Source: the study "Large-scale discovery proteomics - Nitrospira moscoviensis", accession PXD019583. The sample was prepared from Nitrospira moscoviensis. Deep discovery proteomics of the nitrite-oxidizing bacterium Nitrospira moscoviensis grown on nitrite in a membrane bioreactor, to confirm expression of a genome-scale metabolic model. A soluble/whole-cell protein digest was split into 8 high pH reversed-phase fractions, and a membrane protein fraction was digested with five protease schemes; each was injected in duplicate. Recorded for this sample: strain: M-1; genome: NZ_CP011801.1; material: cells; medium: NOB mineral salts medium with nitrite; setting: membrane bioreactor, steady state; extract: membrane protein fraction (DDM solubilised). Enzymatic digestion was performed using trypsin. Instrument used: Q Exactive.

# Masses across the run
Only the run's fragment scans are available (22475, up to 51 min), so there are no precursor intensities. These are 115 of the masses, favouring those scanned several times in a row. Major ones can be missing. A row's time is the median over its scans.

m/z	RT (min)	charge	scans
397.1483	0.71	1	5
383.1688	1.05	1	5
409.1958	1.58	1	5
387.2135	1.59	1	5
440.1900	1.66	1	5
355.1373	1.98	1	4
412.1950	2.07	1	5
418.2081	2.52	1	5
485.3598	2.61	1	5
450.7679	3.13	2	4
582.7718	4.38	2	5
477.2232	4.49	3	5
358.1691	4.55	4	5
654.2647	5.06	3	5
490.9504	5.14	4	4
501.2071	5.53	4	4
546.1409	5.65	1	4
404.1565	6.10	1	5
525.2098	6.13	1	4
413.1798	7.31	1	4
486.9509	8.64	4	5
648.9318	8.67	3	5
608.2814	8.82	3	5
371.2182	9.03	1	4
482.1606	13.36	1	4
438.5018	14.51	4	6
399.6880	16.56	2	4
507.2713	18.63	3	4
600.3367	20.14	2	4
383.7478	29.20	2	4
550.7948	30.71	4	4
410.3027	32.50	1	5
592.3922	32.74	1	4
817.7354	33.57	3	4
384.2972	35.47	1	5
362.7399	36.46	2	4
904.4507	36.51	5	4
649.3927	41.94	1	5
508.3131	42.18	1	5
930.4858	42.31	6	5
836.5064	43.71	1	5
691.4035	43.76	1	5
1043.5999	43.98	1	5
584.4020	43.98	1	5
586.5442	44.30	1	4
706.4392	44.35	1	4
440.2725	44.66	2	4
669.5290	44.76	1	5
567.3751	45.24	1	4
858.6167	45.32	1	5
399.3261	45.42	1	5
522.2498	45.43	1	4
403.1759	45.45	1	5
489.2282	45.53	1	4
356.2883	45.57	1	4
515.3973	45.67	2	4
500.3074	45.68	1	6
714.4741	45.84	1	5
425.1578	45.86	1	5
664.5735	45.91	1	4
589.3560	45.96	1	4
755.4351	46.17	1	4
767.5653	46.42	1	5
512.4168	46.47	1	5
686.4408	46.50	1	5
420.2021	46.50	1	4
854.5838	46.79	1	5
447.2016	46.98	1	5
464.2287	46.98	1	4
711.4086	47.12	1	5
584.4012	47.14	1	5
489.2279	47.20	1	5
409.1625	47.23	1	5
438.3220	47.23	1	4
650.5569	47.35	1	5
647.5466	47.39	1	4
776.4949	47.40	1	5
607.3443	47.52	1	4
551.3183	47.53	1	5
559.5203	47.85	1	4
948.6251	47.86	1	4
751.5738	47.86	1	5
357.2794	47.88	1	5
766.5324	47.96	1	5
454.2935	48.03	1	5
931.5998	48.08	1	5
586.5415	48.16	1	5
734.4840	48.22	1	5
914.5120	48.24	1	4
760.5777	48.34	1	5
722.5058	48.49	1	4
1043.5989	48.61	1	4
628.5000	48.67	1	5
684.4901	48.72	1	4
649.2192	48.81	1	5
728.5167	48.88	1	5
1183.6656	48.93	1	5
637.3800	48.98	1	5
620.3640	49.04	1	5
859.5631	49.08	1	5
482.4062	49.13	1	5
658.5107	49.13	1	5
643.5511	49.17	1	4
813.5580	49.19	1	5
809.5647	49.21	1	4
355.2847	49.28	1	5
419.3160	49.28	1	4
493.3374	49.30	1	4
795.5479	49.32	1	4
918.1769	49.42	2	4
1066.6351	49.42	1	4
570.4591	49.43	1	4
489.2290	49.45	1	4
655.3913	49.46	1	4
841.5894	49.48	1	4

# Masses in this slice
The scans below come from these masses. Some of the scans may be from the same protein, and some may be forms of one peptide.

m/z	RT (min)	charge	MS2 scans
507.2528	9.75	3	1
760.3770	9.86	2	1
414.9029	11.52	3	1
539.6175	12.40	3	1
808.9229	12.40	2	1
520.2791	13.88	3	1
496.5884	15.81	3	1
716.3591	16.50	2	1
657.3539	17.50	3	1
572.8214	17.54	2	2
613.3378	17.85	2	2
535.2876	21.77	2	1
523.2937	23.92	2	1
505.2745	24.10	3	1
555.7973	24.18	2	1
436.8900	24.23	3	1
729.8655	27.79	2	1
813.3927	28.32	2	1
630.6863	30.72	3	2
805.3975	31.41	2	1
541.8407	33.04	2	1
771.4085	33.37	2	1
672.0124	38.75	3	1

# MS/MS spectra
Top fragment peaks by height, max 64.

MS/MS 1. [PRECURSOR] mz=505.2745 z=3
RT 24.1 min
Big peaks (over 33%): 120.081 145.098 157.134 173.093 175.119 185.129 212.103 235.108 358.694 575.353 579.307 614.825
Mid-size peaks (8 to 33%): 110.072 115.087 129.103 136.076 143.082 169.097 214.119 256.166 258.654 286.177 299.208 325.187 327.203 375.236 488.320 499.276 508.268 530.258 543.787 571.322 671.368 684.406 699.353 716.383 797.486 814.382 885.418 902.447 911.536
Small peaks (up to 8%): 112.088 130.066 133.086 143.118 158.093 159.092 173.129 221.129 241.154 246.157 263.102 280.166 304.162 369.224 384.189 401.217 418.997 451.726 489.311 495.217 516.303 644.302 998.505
Proposed sequence: TAIAAALADAENRAR (confidence 99%)
Source protein: OmpA-like domain-containing protein (NITMOv2_2507, A0A0K2GD97)
Identified fragments:
145.098 → a_2
173.093 → b_2
614.825 → y_12++
358.694 → y_6++
175.119 → y_1
579.307 → y_11++
157.134 → int. AI-CO
185.129 → int. AI
671.368 → y_13++
214.119 → int. AAA
543.787 → y_10++
256.166 → int. AIA
885.418 → y_8-NH3
143.082 → int. AA
327.203 → int. AIAA
508.268 → y_9++
286.177 → b_3
814.382 → y_7-NH3
115.087 → int. AA-CO
699.353 → y_6-NH3
258.654 → y_4++
716.383 → y_6
902.447 → y_8
499.276 → parent-H2O+++
451.726 → y_8++
158.093 → y_1-NH3
246.157 → y_2
112.088 → imm. R-NH3
516.303 → y_4

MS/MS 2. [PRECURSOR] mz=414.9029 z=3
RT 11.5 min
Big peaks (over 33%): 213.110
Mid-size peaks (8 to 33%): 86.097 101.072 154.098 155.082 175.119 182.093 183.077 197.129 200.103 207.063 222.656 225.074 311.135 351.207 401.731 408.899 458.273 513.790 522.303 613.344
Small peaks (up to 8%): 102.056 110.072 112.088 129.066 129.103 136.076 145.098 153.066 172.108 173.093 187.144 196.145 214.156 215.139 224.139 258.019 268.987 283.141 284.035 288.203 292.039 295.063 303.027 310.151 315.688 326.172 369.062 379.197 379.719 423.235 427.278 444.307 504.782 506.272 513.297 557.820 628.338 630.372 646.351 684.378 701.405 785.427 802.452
Proposed sequence: QAQITAGELRR (confidence 99%)
Source protein: OmpA-like domain-containing protein (NITMOv2_2507, A0A0K2GD97)
Identified fragments:
401.731 → y_7++
155.082 → int. TA-H2O
175.119 → y_1
101.072 → a_1
458.273 → y_8++
311.135 → b_3-NH3
182.093 → b_2-H2O
86.097 → imm. L/I
222.656 → y_3++
351.207 → y_6++
513.790 → y_9-NH3++
197.129 → int. IT-H2O
183.077 → b_2-NH3
408.899 → parent-H2O+++
522.303 → y_9++
200.103 → b_2
613.344 → y_5-NH3
129.066 → int. AG
145.098 → int. TA-CO
310.151 → b_3-H2O
172.108 → a_2
684.378 → y_6-NH3
112.088 → imm. R-NH3
315.688 → y_5++
785.427 → y_7-NH3
173.093 → int. TA
557.820 → y_10++
427.278 → y_3-NH3
513.297 → y_9-H2O++
802.452 → y_7
215.139 → int. IT
187.144 → int. IT-CO
630.372 → y_5
444.307 → y_3
423.235 → b_4-H2O
701.405 → y_6
102.056 → imm. E

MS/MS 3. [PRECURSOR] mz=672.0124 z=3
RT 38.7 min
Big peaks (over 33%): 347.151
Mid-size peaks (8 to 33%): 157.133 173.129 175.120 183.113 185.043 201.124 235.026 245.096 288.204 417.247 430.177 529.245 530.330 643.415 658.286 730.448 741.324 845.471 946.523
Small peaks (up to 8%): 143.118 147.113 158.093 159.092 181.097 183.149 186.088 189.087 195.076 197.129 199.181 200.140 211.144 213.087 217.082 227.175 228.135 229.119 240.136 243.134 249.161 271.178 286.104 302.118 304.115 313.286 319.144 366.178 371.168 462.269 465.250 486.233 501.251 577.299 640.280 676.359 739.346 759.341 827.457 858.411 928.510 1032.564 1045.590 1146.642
Proposed sequence: [Gln->pyro-Glu]-QVPM[Oxidation]GQVETVTDSLIELR (confidence 99%)
Source protein: Putative Quinol-cytochrome c reductase, FeS subunit, modulated with PRC-barrel (Modular protein) (NITMOv2_0734, A0A0K2G8A8)
Identified fragments:
946.523 → y_8
530.330 → y_4
430.177 → int. PM[Oxidation]GQ
175.120 → y_1
288.204 → y_2
730.448 → y_6
845.471 → y_7
529.245 → int. PM[Oxidation]GQV
417.247 → y_3
643.415 → y_5
658.286 → int. PM[Oxidation]GQVE
183.113 → a_2
739.346 → b_7
158.093 → y_1-NH3
1146.642 → y_10
286.104 → int. TDS-H2O
640.280 → b_6
928.510 → y_8-H2O
304.115 → int. TDS
271.178 → y_2-NH3
465.250 → y_8-NH3++
827.457 → y_7-H2O
302.118 → int. PM[Oxidation]G
1045.590 → y_9

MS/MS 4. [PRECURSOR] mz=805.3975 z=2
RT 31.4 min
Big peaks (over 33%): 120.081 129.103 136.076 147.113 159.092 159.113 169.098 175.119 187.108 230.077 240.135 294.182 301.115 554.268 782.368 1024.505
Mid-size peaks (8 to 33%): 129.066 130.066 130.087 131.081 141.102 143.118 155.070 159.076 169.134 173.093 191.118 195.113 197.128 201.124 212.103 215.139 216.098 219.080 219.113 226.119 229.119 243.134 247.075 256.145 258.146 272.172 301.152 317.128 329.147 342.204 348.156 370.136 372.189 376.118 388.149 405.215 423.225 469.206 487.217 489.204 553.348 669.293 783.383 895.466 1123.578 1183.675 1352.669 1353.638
Proposed sequence: VSAGGDVEIIDMEFK (confidence 99%)
Source protein: Putative Quinol-cytochrome c reductase, FeS subunit, modulated with PRC-barrel (Modular protein) (NITMOv2_0734, A0A0K2G8A8)
Identified fragments:
120.081 → imm. F
129.103 → y_1-H2O
169.098 → b_2-H2O
294.182 → y_2
187.108 → b_2
159.113 → a_2
301.115 → int. AGGD
240.135 → b_3-H2O
147.113 → y_1
1024.505 → y_8
554.268 → y_4
230.077 → int. GGD
669.293 → y_5
895.466 → y_7
423.225 → y_3
130.087 → y_1-NH3
159.076 → int. SA
131.081 → int. SA-CO
129.066 → int. AG
376.118 → int. DME
229.119 → int. VE
405.215 → y_3-H2O
201.124 → int. VE-CO
215.139 → int. EI-CO
243.134 → int. EI
216.098 → int. SAG
329.147 → int. GGDV
342.204 → int. VEI
487.217 → b_6
219.080 → int. DM-CO
1123.578 → y_9
372.189 → b_5
469.206 → b_6-H2O
247.075 → int. DM
489.204 → int. IDME
258.146 → b_3

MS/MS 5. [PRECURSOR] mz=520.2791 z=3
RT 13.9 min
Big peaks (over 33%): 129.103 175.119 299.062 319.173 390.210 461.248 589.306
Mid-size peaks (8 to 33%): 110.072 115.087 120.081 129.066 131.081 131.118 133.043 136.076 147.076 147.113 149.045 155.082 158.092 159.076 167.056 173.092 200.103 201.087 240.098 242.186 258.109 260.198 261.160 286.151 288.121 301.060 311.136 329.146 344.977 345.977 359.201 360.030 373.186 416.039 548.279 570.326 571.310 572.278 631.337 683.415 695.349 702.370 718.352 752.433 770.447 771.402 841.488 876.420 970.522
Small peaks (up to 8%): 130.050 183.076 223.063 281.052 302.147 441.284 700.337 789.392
Proposed sequence: KLAQELSAEQAAGSR (confidence 99%)
Source protein: OmpA-like domain-containing protein (NITMOv2_2507, A0A0K2GD97)
Identified fragments:
461.248 → y_5
390.210 → y_4
589.306 → y_6
319.173 → y_3
175.119 → y_1
240.098 → int. QE-H2O
572.278 → y_6-NH3
570.326 → b_5
841.488 → b_8
129.066 → int. AG
752.433 → b_7-H2O
718.352 → y_7
329.146 → int. AQE
201.087 → int. AE
770.447 → b_7
159.076 → int. SA
158.092 → y_1-NH3
258.109 → int. QE
131.081 → int. SA-CO
683.415 → b_6
200.103 → int. AQ
876.420 → y_9
970.522 → b_9
286.151 → y_6-H2O++
173.092 → int. AE-CO
288.121 → int. SAE
242.186 → b_2
373.186 → y_4-NH3
311.136 → int. AQE-H2O
700.337 → y_7-H2O
441.284 → b_4
183.076 → int. AE-H2O
302.147 → y_3-NH3
789.392 → y_8

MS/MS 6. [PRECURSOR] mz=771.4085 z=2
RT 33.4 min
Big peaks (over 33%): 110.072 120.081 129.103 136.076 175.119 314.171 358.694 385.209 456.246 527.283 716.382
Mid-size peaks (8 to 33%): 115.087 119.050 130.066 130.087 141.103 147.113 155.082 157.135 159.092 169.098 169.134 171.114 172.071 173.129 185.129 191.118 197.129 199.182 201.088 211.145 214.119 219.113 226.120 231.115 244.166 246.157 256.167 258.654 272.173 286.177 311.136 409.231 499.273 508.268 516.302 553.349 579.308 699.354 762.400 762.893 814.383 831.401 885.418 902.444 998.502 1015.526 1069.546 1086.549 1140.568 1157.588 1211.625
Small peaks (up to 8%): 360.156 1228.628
Relative to scan 1, this peptide measures about 28.00 Da heavier. Shared peaks include scan 1's y_1, y_2, y_4, y_6, y_8, y_9++ and y_11++. Shifted by that mass: scan 1's b_2 to 201.088, b_3 to 314.171.
Proposed sequence: [Formyl]-TAIAAALADAENRAR (confidence 90%)
Source protein: OmpA-like domain-containing protein (NITMOv2_2507, A0A0K2GD97)
Identified fragments:
385.209 → b_4
314.171 → b_3
456.246 → b_5
175.119 → y_1
716.382 → y_6
527.283 → b_6
286.177 → a_3
885.418 → y_8-NH3
998.502 → y_9-NH3
157.135 → int. AI-CO
1069.546 → y_10-NH3
516.302 → y_4
1211.625 → y_12-NH3
699.354 → y_6-NH3
185.129 → int. AI
814.383 → y_7-NH3
246.157 → y_2
1140.568 → b_12
201.088 → b_2
579.308 → y_11++
1015.526 → y_9
762.893 → parent-NH3++
902.444 → y_8
256.167 → int. AIA
499.273 → y_4-NH3
214.119 → int. AAA
508.268 → y_9++
831.401 → y_7
762.400 → parent-H2O++
1228.628 → y_12

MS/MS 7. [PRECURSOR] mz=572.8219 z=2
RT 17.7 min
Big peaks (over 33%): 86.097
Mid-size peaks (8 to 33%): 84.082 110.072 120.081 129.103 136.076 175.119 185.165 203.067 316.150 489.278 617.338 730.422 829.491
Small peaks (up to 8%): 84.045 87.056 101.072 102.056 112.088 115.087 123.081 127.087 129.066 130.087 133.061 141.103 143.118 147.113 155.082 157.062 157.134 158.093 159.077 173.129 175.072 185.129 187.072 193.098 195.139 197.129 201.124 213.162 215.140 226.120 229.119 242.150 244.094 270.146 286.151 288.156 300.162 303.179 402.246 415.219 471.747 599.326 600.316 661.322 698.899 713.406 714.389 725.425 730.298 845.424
Proposed sequence: SDIVLQSVQR (confidence 99%)
Source protein: Magnesium transporter MgtE (mgtE, A0A0K2GGS2)
Identified fragments:
86.097 → imm. L/I
730.422 → y_6
316.150 → b_3
175.119 → y_1
617.338 → y_5
829.491 → y_7
185.165 → int. IV-CO
489.278 → y_4
203.067 → b_2
101.072 → imm. Q
213.162 → int. IV
415.219 → b_4
286.151 → y_2-NH3
84.045 → imm. Q-NH3
201.124 → int. DI-CO
402.246 → y_3
303.179 → y_2
288.156 → a_3
229.119 → int. DI
600.316 → y_5-NH3
242.150 → int. LQ
112.088 → imm. R-NH3
175.072 → a_2
599.326 → y_5-H2O
158.093 → y_1-NH3

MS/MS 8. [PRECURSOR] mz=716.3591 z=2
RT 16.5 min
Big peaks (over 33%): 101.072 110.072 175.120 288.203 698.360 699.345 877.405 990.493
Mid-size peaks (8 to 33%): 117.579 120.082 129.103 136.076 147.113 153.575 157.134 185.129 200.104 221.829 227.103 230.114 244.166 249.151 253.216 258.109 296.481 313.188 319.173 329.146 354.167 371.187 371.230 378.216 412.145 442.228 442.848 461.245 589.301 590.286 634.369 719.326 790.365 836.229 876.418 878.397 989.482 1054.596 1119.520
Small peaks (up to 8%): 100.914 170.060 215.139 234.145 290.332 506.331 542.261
Against scan 5, this peptide measures about 127.11 Da lighter. Recurring here: scan 5's y_1, y_3 and y_5.
Proposed sequence: LAQELSAEQ[Deamidated]AAGSR (confidence 98%)
Source protein: OmpA-like domain-containing protein (NITMOv2_2507, A0A0K2GD97)
Identified fragments:
877.405 → y_9
175.120 → y_1
101.072 → imm. Q
990.493 → y_10
461.245 → y_5
719.326 → y_7
185.129 → b_2
790.365 → y_8
1119.520 → y_11
329.146 → int. AQE
157.134 → a_2
313.188 → b_3
200.104 → int. AAG
319.173 → y_3
590.286 → y_6
442.228 → b_4

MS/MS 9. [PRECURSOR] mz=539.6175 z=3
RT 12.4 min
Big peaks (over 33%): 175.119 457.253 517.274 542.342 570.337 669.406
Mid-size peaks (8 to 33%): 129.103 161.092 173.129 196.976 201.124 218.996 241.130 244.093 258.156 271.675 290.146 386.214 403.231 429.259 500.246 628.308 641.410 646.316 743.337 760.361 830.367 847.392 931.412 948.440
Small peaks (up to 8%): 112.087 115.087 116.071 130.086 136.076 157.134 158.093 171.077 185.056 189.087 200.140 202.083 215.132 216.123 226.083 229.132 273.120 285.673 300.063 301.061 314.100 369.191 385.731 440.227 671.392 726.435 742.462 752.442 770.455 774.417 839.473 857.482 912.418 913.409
Proposed sequence: TRQALVTSNENLDR (confidence 99%)
Source protein: OmpA-like domain-containing protein (NITMOv2_2507, A0A0K2GD97)
Identified fragments:
570.337 → b_5
175.119 → y_1
457.253 → b_4
669.406 → b_6
517.274 → y_4
542.342 → a_5
847.392 → y_7
948.440 → y_8
641.410 → a_6
760.361 → y_6
646.316 → y_5
403.231 → y_3
290.146 → y_2
386.214 → b_3
173.129 → int. VT-CO
201.124 → int. VT
429.259 → a_4
931.412 → y_8-NH3
830.367 → y_7-NH3
743.337 → y_6-NH3
628.308 → y_5-H2O
161.092 → int. TS-CO
241.130 → b_2-NH3
258.156 → b_2
244.093 → int. NE
500.246 → y_4-NH3
752.442 → b_7-H2O
158.093 → y_1-NH3
770.455 → b_7
189.087 → int. TS
229.132 → b_4++
226.083 → int. NE-H2O
202.083 → int. SN
273.120 → y_2-NH3
171.077 → int. TS-H2O
285.673 → b_5++
440.227 → b_4-NH3
385.731 → b_7++
742.462 → a_7
369.191 → b_3-NH3
112.087 → imm. R-NH3
839.473 → b_8-H2O
857.482 → b_8

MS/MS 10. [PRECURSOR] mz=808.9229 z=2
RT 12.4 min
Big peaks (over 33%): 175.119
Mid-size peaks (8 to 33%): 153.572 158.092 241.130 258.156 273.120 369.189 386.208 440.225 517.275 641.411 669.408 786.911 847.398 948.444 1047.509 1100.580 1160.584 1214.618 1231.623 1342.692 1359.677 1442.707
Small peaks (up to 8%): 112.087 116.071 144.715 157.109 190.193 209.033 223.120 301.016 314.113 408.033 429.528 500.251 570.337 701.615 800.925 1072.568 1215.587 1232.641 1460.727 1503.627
The same neutral mass as scan 9, in a different charge state and at about the same time. The peaks in common include scan 9's b_2, b_3, b_5, b_6, y_1, y_4, y_7 and y_8.
Proposed sequence: TRQALVTSNENLDR (confidence 99%)
Source protein: OmpA-like domain-containing protein (NITMOv2_2507, A0A0K2GD97)
Identified fragments:
175.119 → y_1
241.130 → b_2-NH3
1442.707 → b_13
948.444 → y_8
1047.509 → y_9
258.156 → b_2
369.189 → b_3-NH3
1160.584 → y_10
1231.623 → y_11
273.120 → y_2-NH3
517.275 → y_4
847.398 → y_7
440.225 → b_4-NH3
158.092 → y_1-NH3
1359.677 → y_12
641.411 → a_6
669.408 → b_6
1214.618 → b_11
386.208 → b_3
1100.580 → b_10
157.109 → y_1-H2O
500.251 → y_4-NH3
570.337 → b_5
112.087 → imm. R-NH3

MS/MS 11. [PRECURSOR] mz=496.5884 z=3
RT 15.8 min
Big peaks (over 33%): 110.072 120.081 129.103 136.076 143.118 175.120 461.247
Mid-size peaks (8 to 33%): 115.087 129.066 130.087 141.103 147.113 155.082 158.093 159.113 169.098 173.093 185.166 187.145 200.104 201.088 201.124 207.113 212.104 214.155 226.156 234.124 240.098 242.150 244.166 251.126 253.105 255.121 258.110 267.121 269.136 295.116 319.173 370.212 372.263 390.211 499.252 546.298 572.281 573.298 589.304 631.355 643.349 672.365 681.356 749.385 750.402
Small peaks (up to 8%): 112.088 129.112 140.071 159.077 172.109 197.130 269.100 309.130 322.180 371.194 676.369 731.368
Compared with scan 8, the neutral mass is about 56.04 Da heavier. Recurring here: scan 8's y_1, y_3 and y_5.
Proposed sequence: [Carbamidomethyl]-LAQELSAEQAAGSR (confidence 75%) or other (confidence 25%)
Source protein: OmpA-like domain-containing protein (NITMOv2_2507, A0A0K2GD97), if the peptide is right
Identified fragments:
143.118 → a_1
461.247 → y_5
175.120 → y_1
390.211 → y_4
499.252 → b_4
319.173 → y_3
589.304 → y_6
370.212 → b_3
242.150 → b_2
214.155 → a_2
158.093 → y_1-NH3
572.281 → y_6-NH3
200.104 → int. AAG
681.356 → b_6-H2O
112.088 → imm. R-NH3
129.112 → imm. R
371.194 → int. QEL

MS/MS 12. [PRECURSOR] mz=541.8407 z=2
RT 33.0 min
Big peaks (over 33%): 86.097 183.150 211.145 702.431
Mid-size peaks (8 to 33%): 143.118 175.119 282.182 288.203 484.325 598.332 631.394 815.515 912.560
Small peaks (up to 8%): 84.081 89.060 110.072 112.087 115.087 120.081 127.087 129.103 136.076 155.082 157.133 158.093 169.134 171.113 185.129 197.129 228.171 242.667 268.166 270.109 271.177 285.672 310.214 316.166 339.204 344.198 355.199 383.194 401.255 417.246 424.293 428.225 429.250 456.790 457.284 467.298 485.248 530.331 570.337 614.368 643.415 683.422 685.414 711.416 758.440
Proposed sequence: GLPIAFPVLR (confidence 99%)
Source protein: Putative Quinol-cytochrome c reductase, FeS subunit, modulated with PRC-barrel (Modular protein) (NITMOv2_0734, A0A0K2G8A8)
Identified fragments:
183.150 → int. LP-CO
702.431 → y_6
86.097 → imm. L/I
211.145 → int. LP
484.325 → y_4
143.118 → a_2
631.394 → y_5
282.182 → int. PIA
815.515 → y_7
175.119 → y_1
912.560 → y_8
288.203 → y_2
120.081 → imm. F
467.298 → y_4-NH3
171.113 → b_2
268.166 → b_3
271.177 → y_2-NH3
197.129 → int. PV
456.790 → y_8++
429.250 → int. PIAF
310.214 → int. PVL
158.093 → y_1-NH3
457.284 → int. FPVL
169.134 → int. PV-CO
112.087 → imm. R-NH3
157.133 → int. IA-CO
614.368 → y_5-NH3
316.166 → int. AFP
185.129 → int. IA
344.198 → int. FPV

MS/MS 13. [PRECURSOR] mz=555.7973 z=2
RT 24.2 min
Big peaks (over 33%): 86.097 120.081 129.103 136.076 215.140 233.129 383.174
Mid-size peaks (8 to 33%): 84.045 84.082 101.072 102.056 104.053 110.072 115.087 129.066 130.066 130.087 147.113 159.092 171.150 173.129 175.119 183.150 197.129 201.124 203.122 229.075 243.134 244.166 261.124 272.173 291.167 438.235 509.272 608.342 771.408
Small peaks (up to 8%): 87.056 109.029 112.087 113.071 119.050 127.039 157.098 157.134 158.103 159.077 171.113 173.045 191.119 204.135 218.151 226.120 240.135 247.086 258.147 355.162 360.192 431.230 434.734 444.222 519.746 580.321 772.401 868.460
Proposed sequence: EIPYVAFSGK (confidence 99%)
Source protein: Putative Quinol-cytochrome c reductase, FeS subunit, modulated with PRC-barrel (Modular protein) (NITMOv2_0734, A0A0K2G8A8)
Identified fragments:
86.097 → imm. L/I
120.081 → imm. F
215.140 → a_2
129.103 → y_1-H2O
136.076 → imm. Y
233.129 → int. PY-CO
84.082 → imm. K-NH3
84.045 → imm. E-H2O
147.113 → y_1
261.124 → int. PY
608.342 → y_6
130.087 → y_1-NH3
291.167 → y_3
102.056 → a_1
509.272 → y_5
771.408 → y_7
438.235 → y_4
243.134 → b_2
868.460 → y_8
360.192 → int. PYV
434.734 → y_8++
171.113 → int. VA
204.135 → y_2
431.230 → int. PYVA

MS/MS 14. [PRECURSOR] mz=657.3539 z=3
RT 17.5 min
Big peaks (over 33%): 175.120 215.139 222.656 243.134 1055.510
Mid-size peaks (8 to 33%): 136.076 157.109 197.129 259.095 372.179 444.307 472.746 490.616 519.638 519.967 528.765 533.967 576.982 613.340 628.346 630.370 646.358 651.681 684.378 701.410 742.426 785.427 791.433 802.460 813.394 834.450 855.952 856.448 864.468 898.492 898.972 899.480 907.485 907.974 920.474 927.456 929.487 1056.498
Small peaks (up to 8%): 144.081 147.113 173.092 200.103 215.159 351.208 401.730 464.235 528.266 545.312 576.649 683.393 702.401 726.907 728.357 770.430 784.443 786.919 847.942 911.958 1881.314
Against scan 2, this peptide measures about 727.35 Da heavier. Shared peaks include scan 2's y_1, y_3, y_3++, y_5, y_6, y_6++, y_7 and y_7++. Shifted by that mass: that scan's b_2 to 927.456 (b_8 here).
Proposed sequence: LEEEARQAQITAGELRR (confidence 99%)
Source protein: OmpA-like domain-containing protein (NITMOv2_2507, A0A0K2GD97)
Identified fragments:
175.120 → y_1
215.139 → a_2
243.134 → b_2
1055.510 → b_9
222.656 → y_3++
856.448 → y_15-NH3++ M+1
785.427 → y_7-NH3
630.370 → y_5
927.456 → b_8
613.340 → y_5-NH3
855.952 → y_15-NH3++
802.460 → y_7
701.410 → y_6
684.378 → y_6-NH3
920.474 → y_16-NH3++
791.433 → y_14-NH3++
372.179 → b_3
864.468 → y_15++
444.307 → y_3
259.095 → int. EE
651.681 → parent-NH3+++
157.109 → y_1-H2O
528.765 → b_9++ M+1
401.730 → y_7++
728.357 → b_6
576.649 → y_15+++
528.266 → b_9++
683.393 → y_6-H2O
173.092 → int. TA
784.443 → y_7-H2O
200.103 → int. QA
726.907 → y_13-NH3++
464.235 → b_8++
351.208 → y_6++

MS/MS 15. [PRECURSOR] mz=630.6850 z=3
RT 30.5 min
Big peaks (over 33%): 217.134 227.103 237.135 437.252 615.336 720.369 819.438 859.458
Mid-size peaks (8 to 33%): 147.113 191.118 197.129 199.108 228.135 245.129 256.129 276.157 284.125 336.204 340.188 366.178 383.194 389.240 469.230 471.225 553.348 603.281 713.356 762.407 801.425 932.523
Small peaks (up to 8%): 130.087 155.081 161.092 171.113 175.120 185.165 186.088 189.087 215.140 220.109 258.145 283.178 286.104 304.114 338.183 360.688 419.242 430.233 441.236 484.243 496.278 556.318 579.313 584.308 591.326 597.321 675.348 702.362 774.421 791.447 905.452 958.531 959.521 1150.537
Proposed sequence: VHVTPGEVLVPFPELEK (confidence 99%)
Source protein: Putative Quinol-cytochrome c reductase, FeS subunit, modulated with PRC-barrel (Modular protein) (NITMOv2_0734, A0A0K2G8A8)
Identified fragments:
615.336 → y_5
859.458 → y_7
819.438 → b_8
720.369 → b_7
227.103 → int. PE
217.134 → int. PF-CO
437.252 → b_4
237.135 → b_2
340.188 → int. PEL
336.204 → b_3
932.523 → b_9
469.230 → int. PELE
245.129 → int. PF
389.240 → y_3
762.407 → y_6
147.113 → y_1
199.108 → int. TP
284.125 → int. PGE
801.425 → b_8-H2O
471.225 → int. PFPE
256.129 → int. TPG
383.194 → int. PGEV
197.129 → int. VP
713.356 → int. PFPELE
276.157 → y_2
130.087 → y_1-NH3
419.242 → b_4-H2O
360.688 → b_7++
958.531 → y_8
584.308 → int. PFPEL
258.145 → y_2-H2O
591.326 → b_6
171.113 → int. TP-CO
702.362 → b_7-H2O
430.233 → y_7++
791.447 → a_8
496.278 → int. PGEVL
338.183 → int. HVT
597.321 → y_5-H2O
155.081 → int. PG

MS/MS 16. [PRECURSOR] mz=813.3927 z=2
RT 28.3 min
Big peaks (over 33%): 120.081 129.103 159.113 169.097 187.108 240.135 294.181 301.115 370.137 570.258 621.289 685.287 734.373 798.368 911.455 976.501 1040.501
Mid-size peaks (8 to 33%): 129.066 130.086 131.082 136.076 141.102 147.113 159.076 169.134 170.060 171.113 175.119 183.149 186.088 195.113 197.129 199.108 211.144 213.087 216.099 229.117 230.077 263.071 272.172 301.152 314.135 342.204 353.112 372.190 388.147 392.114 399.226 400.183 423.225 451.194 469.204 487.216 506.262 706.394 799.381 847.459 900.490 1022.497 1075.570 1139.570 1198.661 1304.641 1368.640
Compared with scan 4, this peptide measures about 15.99 Da heavier. Recurring here: that scan's b_2, b_5, b_6, y_1, y_2 and y_3. Shifted by that mass: scan 4's y_4 to 570.258, y_5 to 685.287, y_7 to 911.455, y_8 to 1040.501, y_9 to 1139.570.
Proposed sequence: VSAGGDVEIIDM[Oxidation]EFK (confidence 99%)
Source protein: Putative Quinol-cytochrome c reductase, FeS subunit, modulated with PRC-barrel (Modular protein) (NITMOv2_0734, A0A0K2G8A8)
Identified fragments:
169.097 → b_2-H2O
187.108 → b_2
301.115 → int. AGGD
1040.501 → y_8
240.135 → b_3-H2O
976.501 → y_8-CH4SO
798.368 → y_6
911.455 → y_7
159.113 → a_2
129.103 → y_1-H2O
294.181 → y_2
621.289 → y_5-CH4SO
570.258 → y_4
120.081 → imm. F
685.287 → y_5
734.373 → y_6-CH4SO
230.077 → int. GGD
159.076 → int. SA
506.262 → y_4-CH4SO
131.082 → int. SA-CO
147.113 → y_1
469.204 → b_6-H2O
847.459 → y_7-CH4SO
229.117 → int. VE
487.216 → b_6
1075.570 → y_9-CH4SO
372.190 → b_5
186.088 → int. AGG
392.114 → int. DM[Oxidation]E
216.099 → int. SAG
130.086 → y_1-NH3
1304.641 → y_12-CH4SO
129.066 → int. AG
1368.640 → y_12
1139.570 → y_9
1022.497 → y_8-H2O
423.225 → y_3
342.204 → int. VEI
263.071 → int. DM[Oxidation]

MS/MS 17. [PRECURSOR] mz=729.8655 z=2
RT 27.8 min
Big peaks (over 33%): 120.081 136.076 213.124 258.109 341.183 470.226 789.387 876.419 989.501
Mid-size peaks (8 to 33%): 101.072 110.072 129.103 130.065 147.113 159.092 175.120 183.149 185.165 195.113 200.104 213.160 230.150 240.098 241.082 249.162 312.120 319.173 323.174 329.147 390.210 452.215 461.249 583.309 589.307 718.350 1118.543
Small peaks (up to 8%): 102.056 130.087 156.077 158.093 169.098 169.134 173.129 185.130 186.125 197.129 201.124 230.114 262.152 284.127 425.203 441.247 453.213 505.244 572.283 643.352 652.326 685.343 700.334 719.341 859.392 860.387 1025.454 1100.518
Against scan 8, the neutral mass is about 27.01 Da heavier. Recurring here: that scan's y_1, y_3 and y_5.
Proposed sequence: [Formyl]-LAQELSAEQAAGSR (confidence 85%) or other (confidence 15%)
Source protein: OmpA-like domain-containing protein (NITMOv2_2507, A0A0K2GD97)
Identified fragments:
876.419 → y_9
213.124 → b_2
470.226 → b_4
341.183 → b_3
258.109 → int. QE
989.501 → y_10
789.387 → y_8
319.173 → y_3
718.350 → y_7
589.307 → y_6
200.104 → int. AQ
1118.543 → y_11
175.120 → y_1
323.174 → b_3-H2O
452.215 → b_4-H2O
390.210 → y_4
461.249 → y_5
195.113 → b_2-H2O
329.147 → int. AQE
101.072 → imm. Q
240.098 → int. QE-H2O
583.309 → b_5
201.124 → int. LS
173.129 → int. LS-CO
102.056 → imm. E
185.130 → a_2
158.093 → y_1-NH3
859.392 → y_9-NH3
652.326 → b_6-H2O
700.334 → y_7-H2O
572.283 → y_6-NH3
262.152 → y_2
230.114 → int. QE-CO

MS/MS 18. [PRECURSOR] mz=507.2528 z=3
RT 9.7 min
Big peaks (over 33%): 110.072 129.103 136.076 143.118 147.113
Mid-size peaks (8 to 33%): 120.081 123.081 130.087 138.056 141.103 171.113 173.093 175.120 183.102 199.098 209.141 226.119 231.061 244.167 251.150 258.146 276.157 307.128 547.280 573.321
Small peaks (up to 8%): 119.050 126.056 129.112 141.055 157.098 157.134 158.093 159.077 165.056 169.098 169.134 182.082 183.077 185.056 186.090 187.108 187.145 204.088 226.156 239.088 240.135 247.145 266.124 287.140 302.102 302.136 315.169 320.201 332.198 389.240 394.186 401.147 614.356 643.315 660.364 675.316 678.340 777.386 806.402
Proposed sequence: AVDDANKQM[Oxidation]AALEK (confidence 90%)
Source protein: OmpA-like domain-containing protein (NITMOv2_2507, A0A0K2GD97)
Identified fragments:
143.118 → a_2
129.103 → y_1-H2O
147.113 → y_1
171.113 → b_2
130.087 → y_1-NH3
258.146 → a_3
276.157 → y_2
389.240 → y_3
678.340 → y_6
675.316 → y_12++
806.402 → y_7

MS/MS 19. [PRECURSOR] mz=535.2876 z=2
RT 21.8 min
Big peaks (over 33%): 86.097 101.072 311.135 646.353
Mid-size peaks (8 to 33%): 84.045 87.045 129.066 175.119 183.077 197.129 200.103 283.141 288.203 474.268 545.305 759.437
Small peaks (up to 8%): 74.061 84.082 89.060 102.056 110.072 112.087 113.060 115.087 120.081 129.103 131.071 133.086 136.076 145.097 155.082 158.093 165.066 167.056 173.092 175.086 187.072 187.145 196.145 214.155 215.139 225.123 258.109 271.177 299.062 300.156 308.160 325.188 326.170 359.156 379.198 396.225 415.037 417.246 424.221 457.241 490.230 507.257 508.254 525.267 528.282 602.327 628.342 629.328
Proposed sequence: [Gln->pyro-Glu]-QAQITAGELR (confidence 99%)
Source protein: OmpA-like domain-containing protein (NITMOv2_2507, A0A0K2GD97)
Identified fragments:
311.135 → b_3
646.353 → y_6
101.072 → imm. Q
86.097 → imm. L/I
545.305 → y_5
288.203 → y_2
474.268 → y_4
175.119 → y_1
183.077 → b_2
200.103 → int. AQ
759.437 → y_7
84.045 → a_1
197.129 → int. IT-H2O
129.066 → int. AG
283.141 → a_3
155.082 → a_2
215.139 → int. IT
507.257 → b_5-H2O
271.177 → y_2-NH3
396.225 → a_4
525.267 → b_5
158.093 → y_1-NH3
258.109 → int. AGE
74.061 → imm. T
424.221 → b_4
629.328 → y_6-NH3
359.156 → int. TAGE
628.342 → y_6-H2O
145.097 → int. TA-CO
102.056 → imm. E
457.241 → y_4-NH3
165.066 → b_2-H2O
173.092 → int. TA
417.246 → y_3
187.145 → int. IT-CO
187.072 → int. GE
112.087 → imm. R-NH3
528.282 → y_5-NH3
300.156 → int. GEL

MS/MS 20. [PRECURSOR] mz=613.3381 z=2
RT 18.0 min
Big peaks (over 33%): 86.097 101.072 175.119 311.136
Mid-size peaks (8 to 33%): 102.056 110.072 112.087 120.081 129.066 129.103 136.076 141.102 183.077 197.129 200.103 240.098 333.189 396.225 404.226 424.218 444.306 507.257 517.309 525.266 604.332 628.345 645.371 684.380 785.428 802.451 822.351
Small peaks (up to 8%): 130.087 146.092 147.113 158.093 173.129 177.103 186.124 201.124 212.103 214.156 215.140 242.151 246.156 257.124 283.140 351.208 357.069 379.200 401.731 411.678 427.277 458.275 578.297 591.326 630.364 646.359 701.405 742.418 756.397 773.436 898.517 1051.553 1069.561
Relative to scan 2, this peptide measures about 17.03 Da lighter. The peaks in common include scan 2's y_1, y_3, y_5, y_6, y_6++, y_7, y_7++ and y_8++. Shifted by that mass: scan 2's b_2 to 183.077.
Proposed sequence: [Gln->pyro-Glu]-QAQITAGELRR (confidence 99%)
Source protein: OmpA-like domain-containing protein (NITMOv2_2507, A0A0K2GD97)
Identified fragments:
311.136 → b_3
175.119 → y_1
86.097 → imm. L/I
101.072 → imm. Q
785.428 → y_7-NH3
684.380 → y_6-NH3
112.087 → imm. R-NH3
102.056 → imm. E
507.257 → b_5-H2O
396.225 → a_4
129.066 → int. AG
444.306 → y_3
802.451 → y_7
525.266 → b_5
183.077 → b_2
200.103 → int. AQ
197.129 → int. IT-H2O
424.218 → b_4
604.332 → parent-H2O++
158.093 → y_1-NH3
1051.553 → b_10
401.731 → y_7++
215.140 → int. IT
283.140 → a_3
427.277 → y_3-NH3
351.208 → y_6++
701.405 → y_6
630.364 → y_5
898.517 → y_8-NH3
578.297 → b_6-H2O
242.151 → int. QI
458.275 → y_8++
214.156 → int. QI-CO

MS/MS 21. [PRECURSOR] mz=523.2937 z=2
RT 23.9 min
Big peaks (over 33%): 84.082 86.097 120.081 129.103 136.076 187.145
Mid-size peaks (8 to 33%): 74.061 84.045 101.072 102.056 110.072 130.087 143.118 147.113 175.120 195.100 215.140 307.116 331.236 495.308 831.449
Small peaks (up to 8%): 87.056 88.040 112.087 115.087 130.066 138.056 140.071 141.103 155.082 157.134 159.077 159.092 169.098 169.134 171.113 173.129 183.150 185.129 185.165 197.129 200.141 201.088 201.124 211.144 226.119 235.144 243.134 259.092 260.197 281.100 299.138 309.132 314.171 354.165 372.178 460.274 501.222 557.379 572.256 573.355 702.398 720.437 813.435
Proposed sequence: TLEELEALK (confidence 99%)
Source protein: OmpA-like domain-containing protein (NITMOv2_2507, A0A0K2GD97)
Identified fragments:
187.145 → a_2
86.097 → imm. L/I
129.103 → y_1-H2O
84.082 → imm. K-NH3
84.045 → imm. E-H2O
147.113 → y_1
74.061 → a_1
215.140 → b_2
831.449 → y_7
102.056 → imm. E
130.087 → y_1-NH3
331.236 → y_3
243.134 → int. LE
260.197 → y_2
372.178 → int. LEE
460.274 → y_4
702.398 → y_6
354.165 → int. LEE-H2O
573.355 → y_5
157.134 → int. AL-CO
201.088 → int. EA
197.129 → b_2-H2O
314.171 → int. LEA
259.092 → int. EE
501.222 → int. EELE
185.129 → int. AL
813.435 → y_7-H2O

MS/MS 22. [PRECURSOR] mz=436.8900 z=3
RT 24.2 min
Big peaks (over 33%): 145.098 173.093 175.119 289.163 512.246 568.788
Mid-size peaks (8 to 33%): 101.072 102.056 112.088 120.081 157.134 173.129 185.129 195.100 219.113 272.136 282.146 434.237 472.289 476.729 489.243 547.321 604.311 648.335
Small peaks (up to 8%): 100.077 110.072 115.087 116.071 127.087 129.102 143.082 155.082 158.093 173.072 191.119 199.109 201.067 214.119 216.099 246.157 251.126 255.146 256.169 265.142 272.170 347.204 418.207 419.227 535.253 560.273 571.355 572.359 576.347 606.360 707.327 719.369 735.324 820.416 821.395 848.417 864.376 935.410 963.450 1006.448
Against scan 1, the neutral mass is about 205.15 Da lighter. The peaks in common include scan 1's b_2 and y_1. Shifted by that mass, divided by the ion's charge: scan 1's y_11++ to 476.729 (y_9++ here), y_12++ to 512.246 (y_10++ here), y_13++ to 568.788 (y_11++ here).
Proposed sequence: TAIAAALADAENR and a sodium ion in place of a proton (+21.982 Da), position not fixed by the fragments (confidence 90%)
Source protein: OmpA-like domain-containing protein (NITMOv2_2507, A0A0K2GD97)
Identified fragments:
145.098 → a_2
568.788 → y_11++
173.093 → b_2
512.246 → y_10++
175.119 → y_1
289.163 → y_2
489.243 → y_4
476.729 → y_9++
157.134 → int. AI-CO
604.311 → y_12++
185.129 → int. AI
112.088 → imm. R-NH3
272.136 → y_2-NH3
102.056 → imm. E
115.087 → int. AA-CO
158.093 → y_1-NH3
143.082 → int. AA
820.416 → b_9
214.119 → int. AAA
256.169 → int. AIA
418.207 → y_3
155.082 → b_2-H2O
560.273 → y_11-NH3++

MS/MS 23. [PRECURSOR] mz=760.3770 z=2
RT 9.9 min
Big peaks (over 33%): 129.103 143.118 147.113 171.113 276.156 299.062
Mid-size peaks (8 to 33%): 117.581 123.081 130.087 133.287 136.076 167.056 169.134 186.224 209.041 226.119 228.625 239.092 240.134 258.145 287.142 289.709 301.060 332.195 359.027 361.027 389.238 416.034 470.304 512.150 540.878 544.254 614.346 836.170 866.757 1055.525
Same neutral mass as scan 18, at another charge and at about the same time. Recurring here: that scan's b_2, y_1, y_2 and y_3.
Proposed sequence: AVDDANKQM[Oxidation]AALEK (confidence 90%)
Source protein: OmpA-like domain-containing protein (NITMOv2_2507, A0A0K2GD97)
Identified fragments:
143.118 → a_2
129.103 → y_1-H2O
147.113 → y_1
171.113 → b_2
276.156 → y_2
130.087 → y_1-NH3
258.145 → a_3
389.238 → y_3

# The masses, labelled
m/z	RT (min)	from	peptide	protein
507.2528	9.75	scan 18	AVDDANKQM[Oxidation]AALEK	OmpA-like domain-containing protein (A0A0K2GD97)
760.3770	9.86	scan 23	AVDDANKQM[Oxidation]AALEK	OmpA-like domain-containing protein (A0A0K2GD97)
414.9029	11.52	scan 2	QAQITAGELRR	OmpA-like domain-containing protein (A0A0K2GD97)
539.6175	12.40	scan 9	TRQALVTSNENLDR	OmpA-like domain-containing protein (A0A0K2GD97)
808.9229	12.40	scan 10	TRQALVTSNENLDR	OmpA-like domain-containing protein (A0A0K2GD97)
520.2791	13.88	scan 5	KLAQELSAEQAAGSR	OmpA-like domain-containing protein (A0A0K2GD97)
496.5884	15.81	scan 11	[Carbamidomethyl]-LAQELSAEQAAGSR (uncertain)	OmpA-like domain-containing protein (A0A0K2GD97), if the peptide is right
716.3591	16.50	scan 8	LAQELSAEQ[Deamidated]AAGSR	OmpA-like domain-containing protein (A0A0K2GD97)
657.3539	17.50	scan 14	LEEEARQAQITAGELRR	OmpA-like domain-containing protein (A0A0K2GD97)
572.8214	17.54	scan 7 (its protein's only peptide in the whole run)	SDIVLQSVQR	mgtE (rests on one peptide)
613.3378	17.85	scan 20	[Gln->pyro-Glu]-QAQITAGELRR	OmpA-like domain-containing protein (A0A0K2GD97)
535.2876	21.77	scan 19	[Gln->pyro-Glu]-QAQITAGELR	OmpA-like domain-containing protein (A0A0K2GD97)
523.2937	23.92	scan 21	TLEELEALK	OmpA-like domain-containing protein (A0A0K2GD97)
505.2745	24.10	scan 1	TAIAAALADAENRAR	OmpA-like domain-containing protein (A0A0K2GD97)
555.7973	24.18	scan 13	EIPYVAFSGK	Putative Quinol-cytochrome c reductase, FeS subunit, modulated with PRC-barrel (Modular protein) (A0A0K2G8A8)
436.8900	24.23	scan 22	TAIAAALADAENR and a sodium ion in place of a proton (+21.982 Da), position not fixed by the fragments	OmpA-like domain-containing protein (A0A0K2GD97)
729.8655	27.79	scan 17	[Formyl]-LAQELSAEQAAGSR	OmpA-like domain-containing protein (A0A0K2GD97)
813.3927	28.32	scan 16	VSAGGDVEIIDM[Oxidation]EFK	Putative Quinol-cytochrome c reductase, FeS subunit, modulated with PRC-barrel (Modular protein) (A0A0K2G8A8)
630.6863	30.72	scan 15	VHVTPGEVLVPFPELEK	Putative Quinol-cytochrome c reductase, FeS subunit, modulated with PRC-barrel (Modular protein) (A0A0K2G8A8)
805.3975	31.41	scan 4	VSAGGDVEIIDMEFK	Putative Quinol-cytochrome c reductase, FeS subunit, modulated with PRC-barrel (Modular protein) (A0A0K2G8A8)
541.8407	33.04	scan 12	GLPIAFPVLR	Putative Quinol-cytochrome c reductase, FeS subunit, modulated with PRC-barrel (Modular protein) (A0A0K2G8A8)
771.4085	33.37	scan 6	[Formyl]-TAIAAALADAENRAR	OmpA-like domain-containing protein (A0A0K2GD97)
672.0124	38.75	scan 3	[Gln->pyro-Glu]-QVPM[Oxidation]GQVETVTDSLIELR	Putative Quinol-cytochrome c reductase, FeS subunit, modulated with PRC-barrel (Modular protein) (A0A0K2G8A8)

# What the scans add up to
- Scans 1, 2, 5, 6, 8, 9, 10, 14, 17, 18, 19, 20, 21, 22 and 23: 10 peptides of OmpA-like domain-containing protein (NITMOv2_2507, A0A0K2GD97). These scans cover residues 28-36, 63-91, 106-122, 151-164 and 167-181 of its 513 residues. Scan 11 may belong here too.
- Scans 3, 4, 12, 13, 15 and 16: 5 peptides of Putative Quinol-cytochrome c reductase, FeS subunit, modulated with PRC-barrel (Modular protein) (NITMOv2_0734, A0A0K2G8A8). These scans cover residues 47-64, 96-112, 132-141, 228-237 and 288-302 of its 312 residues.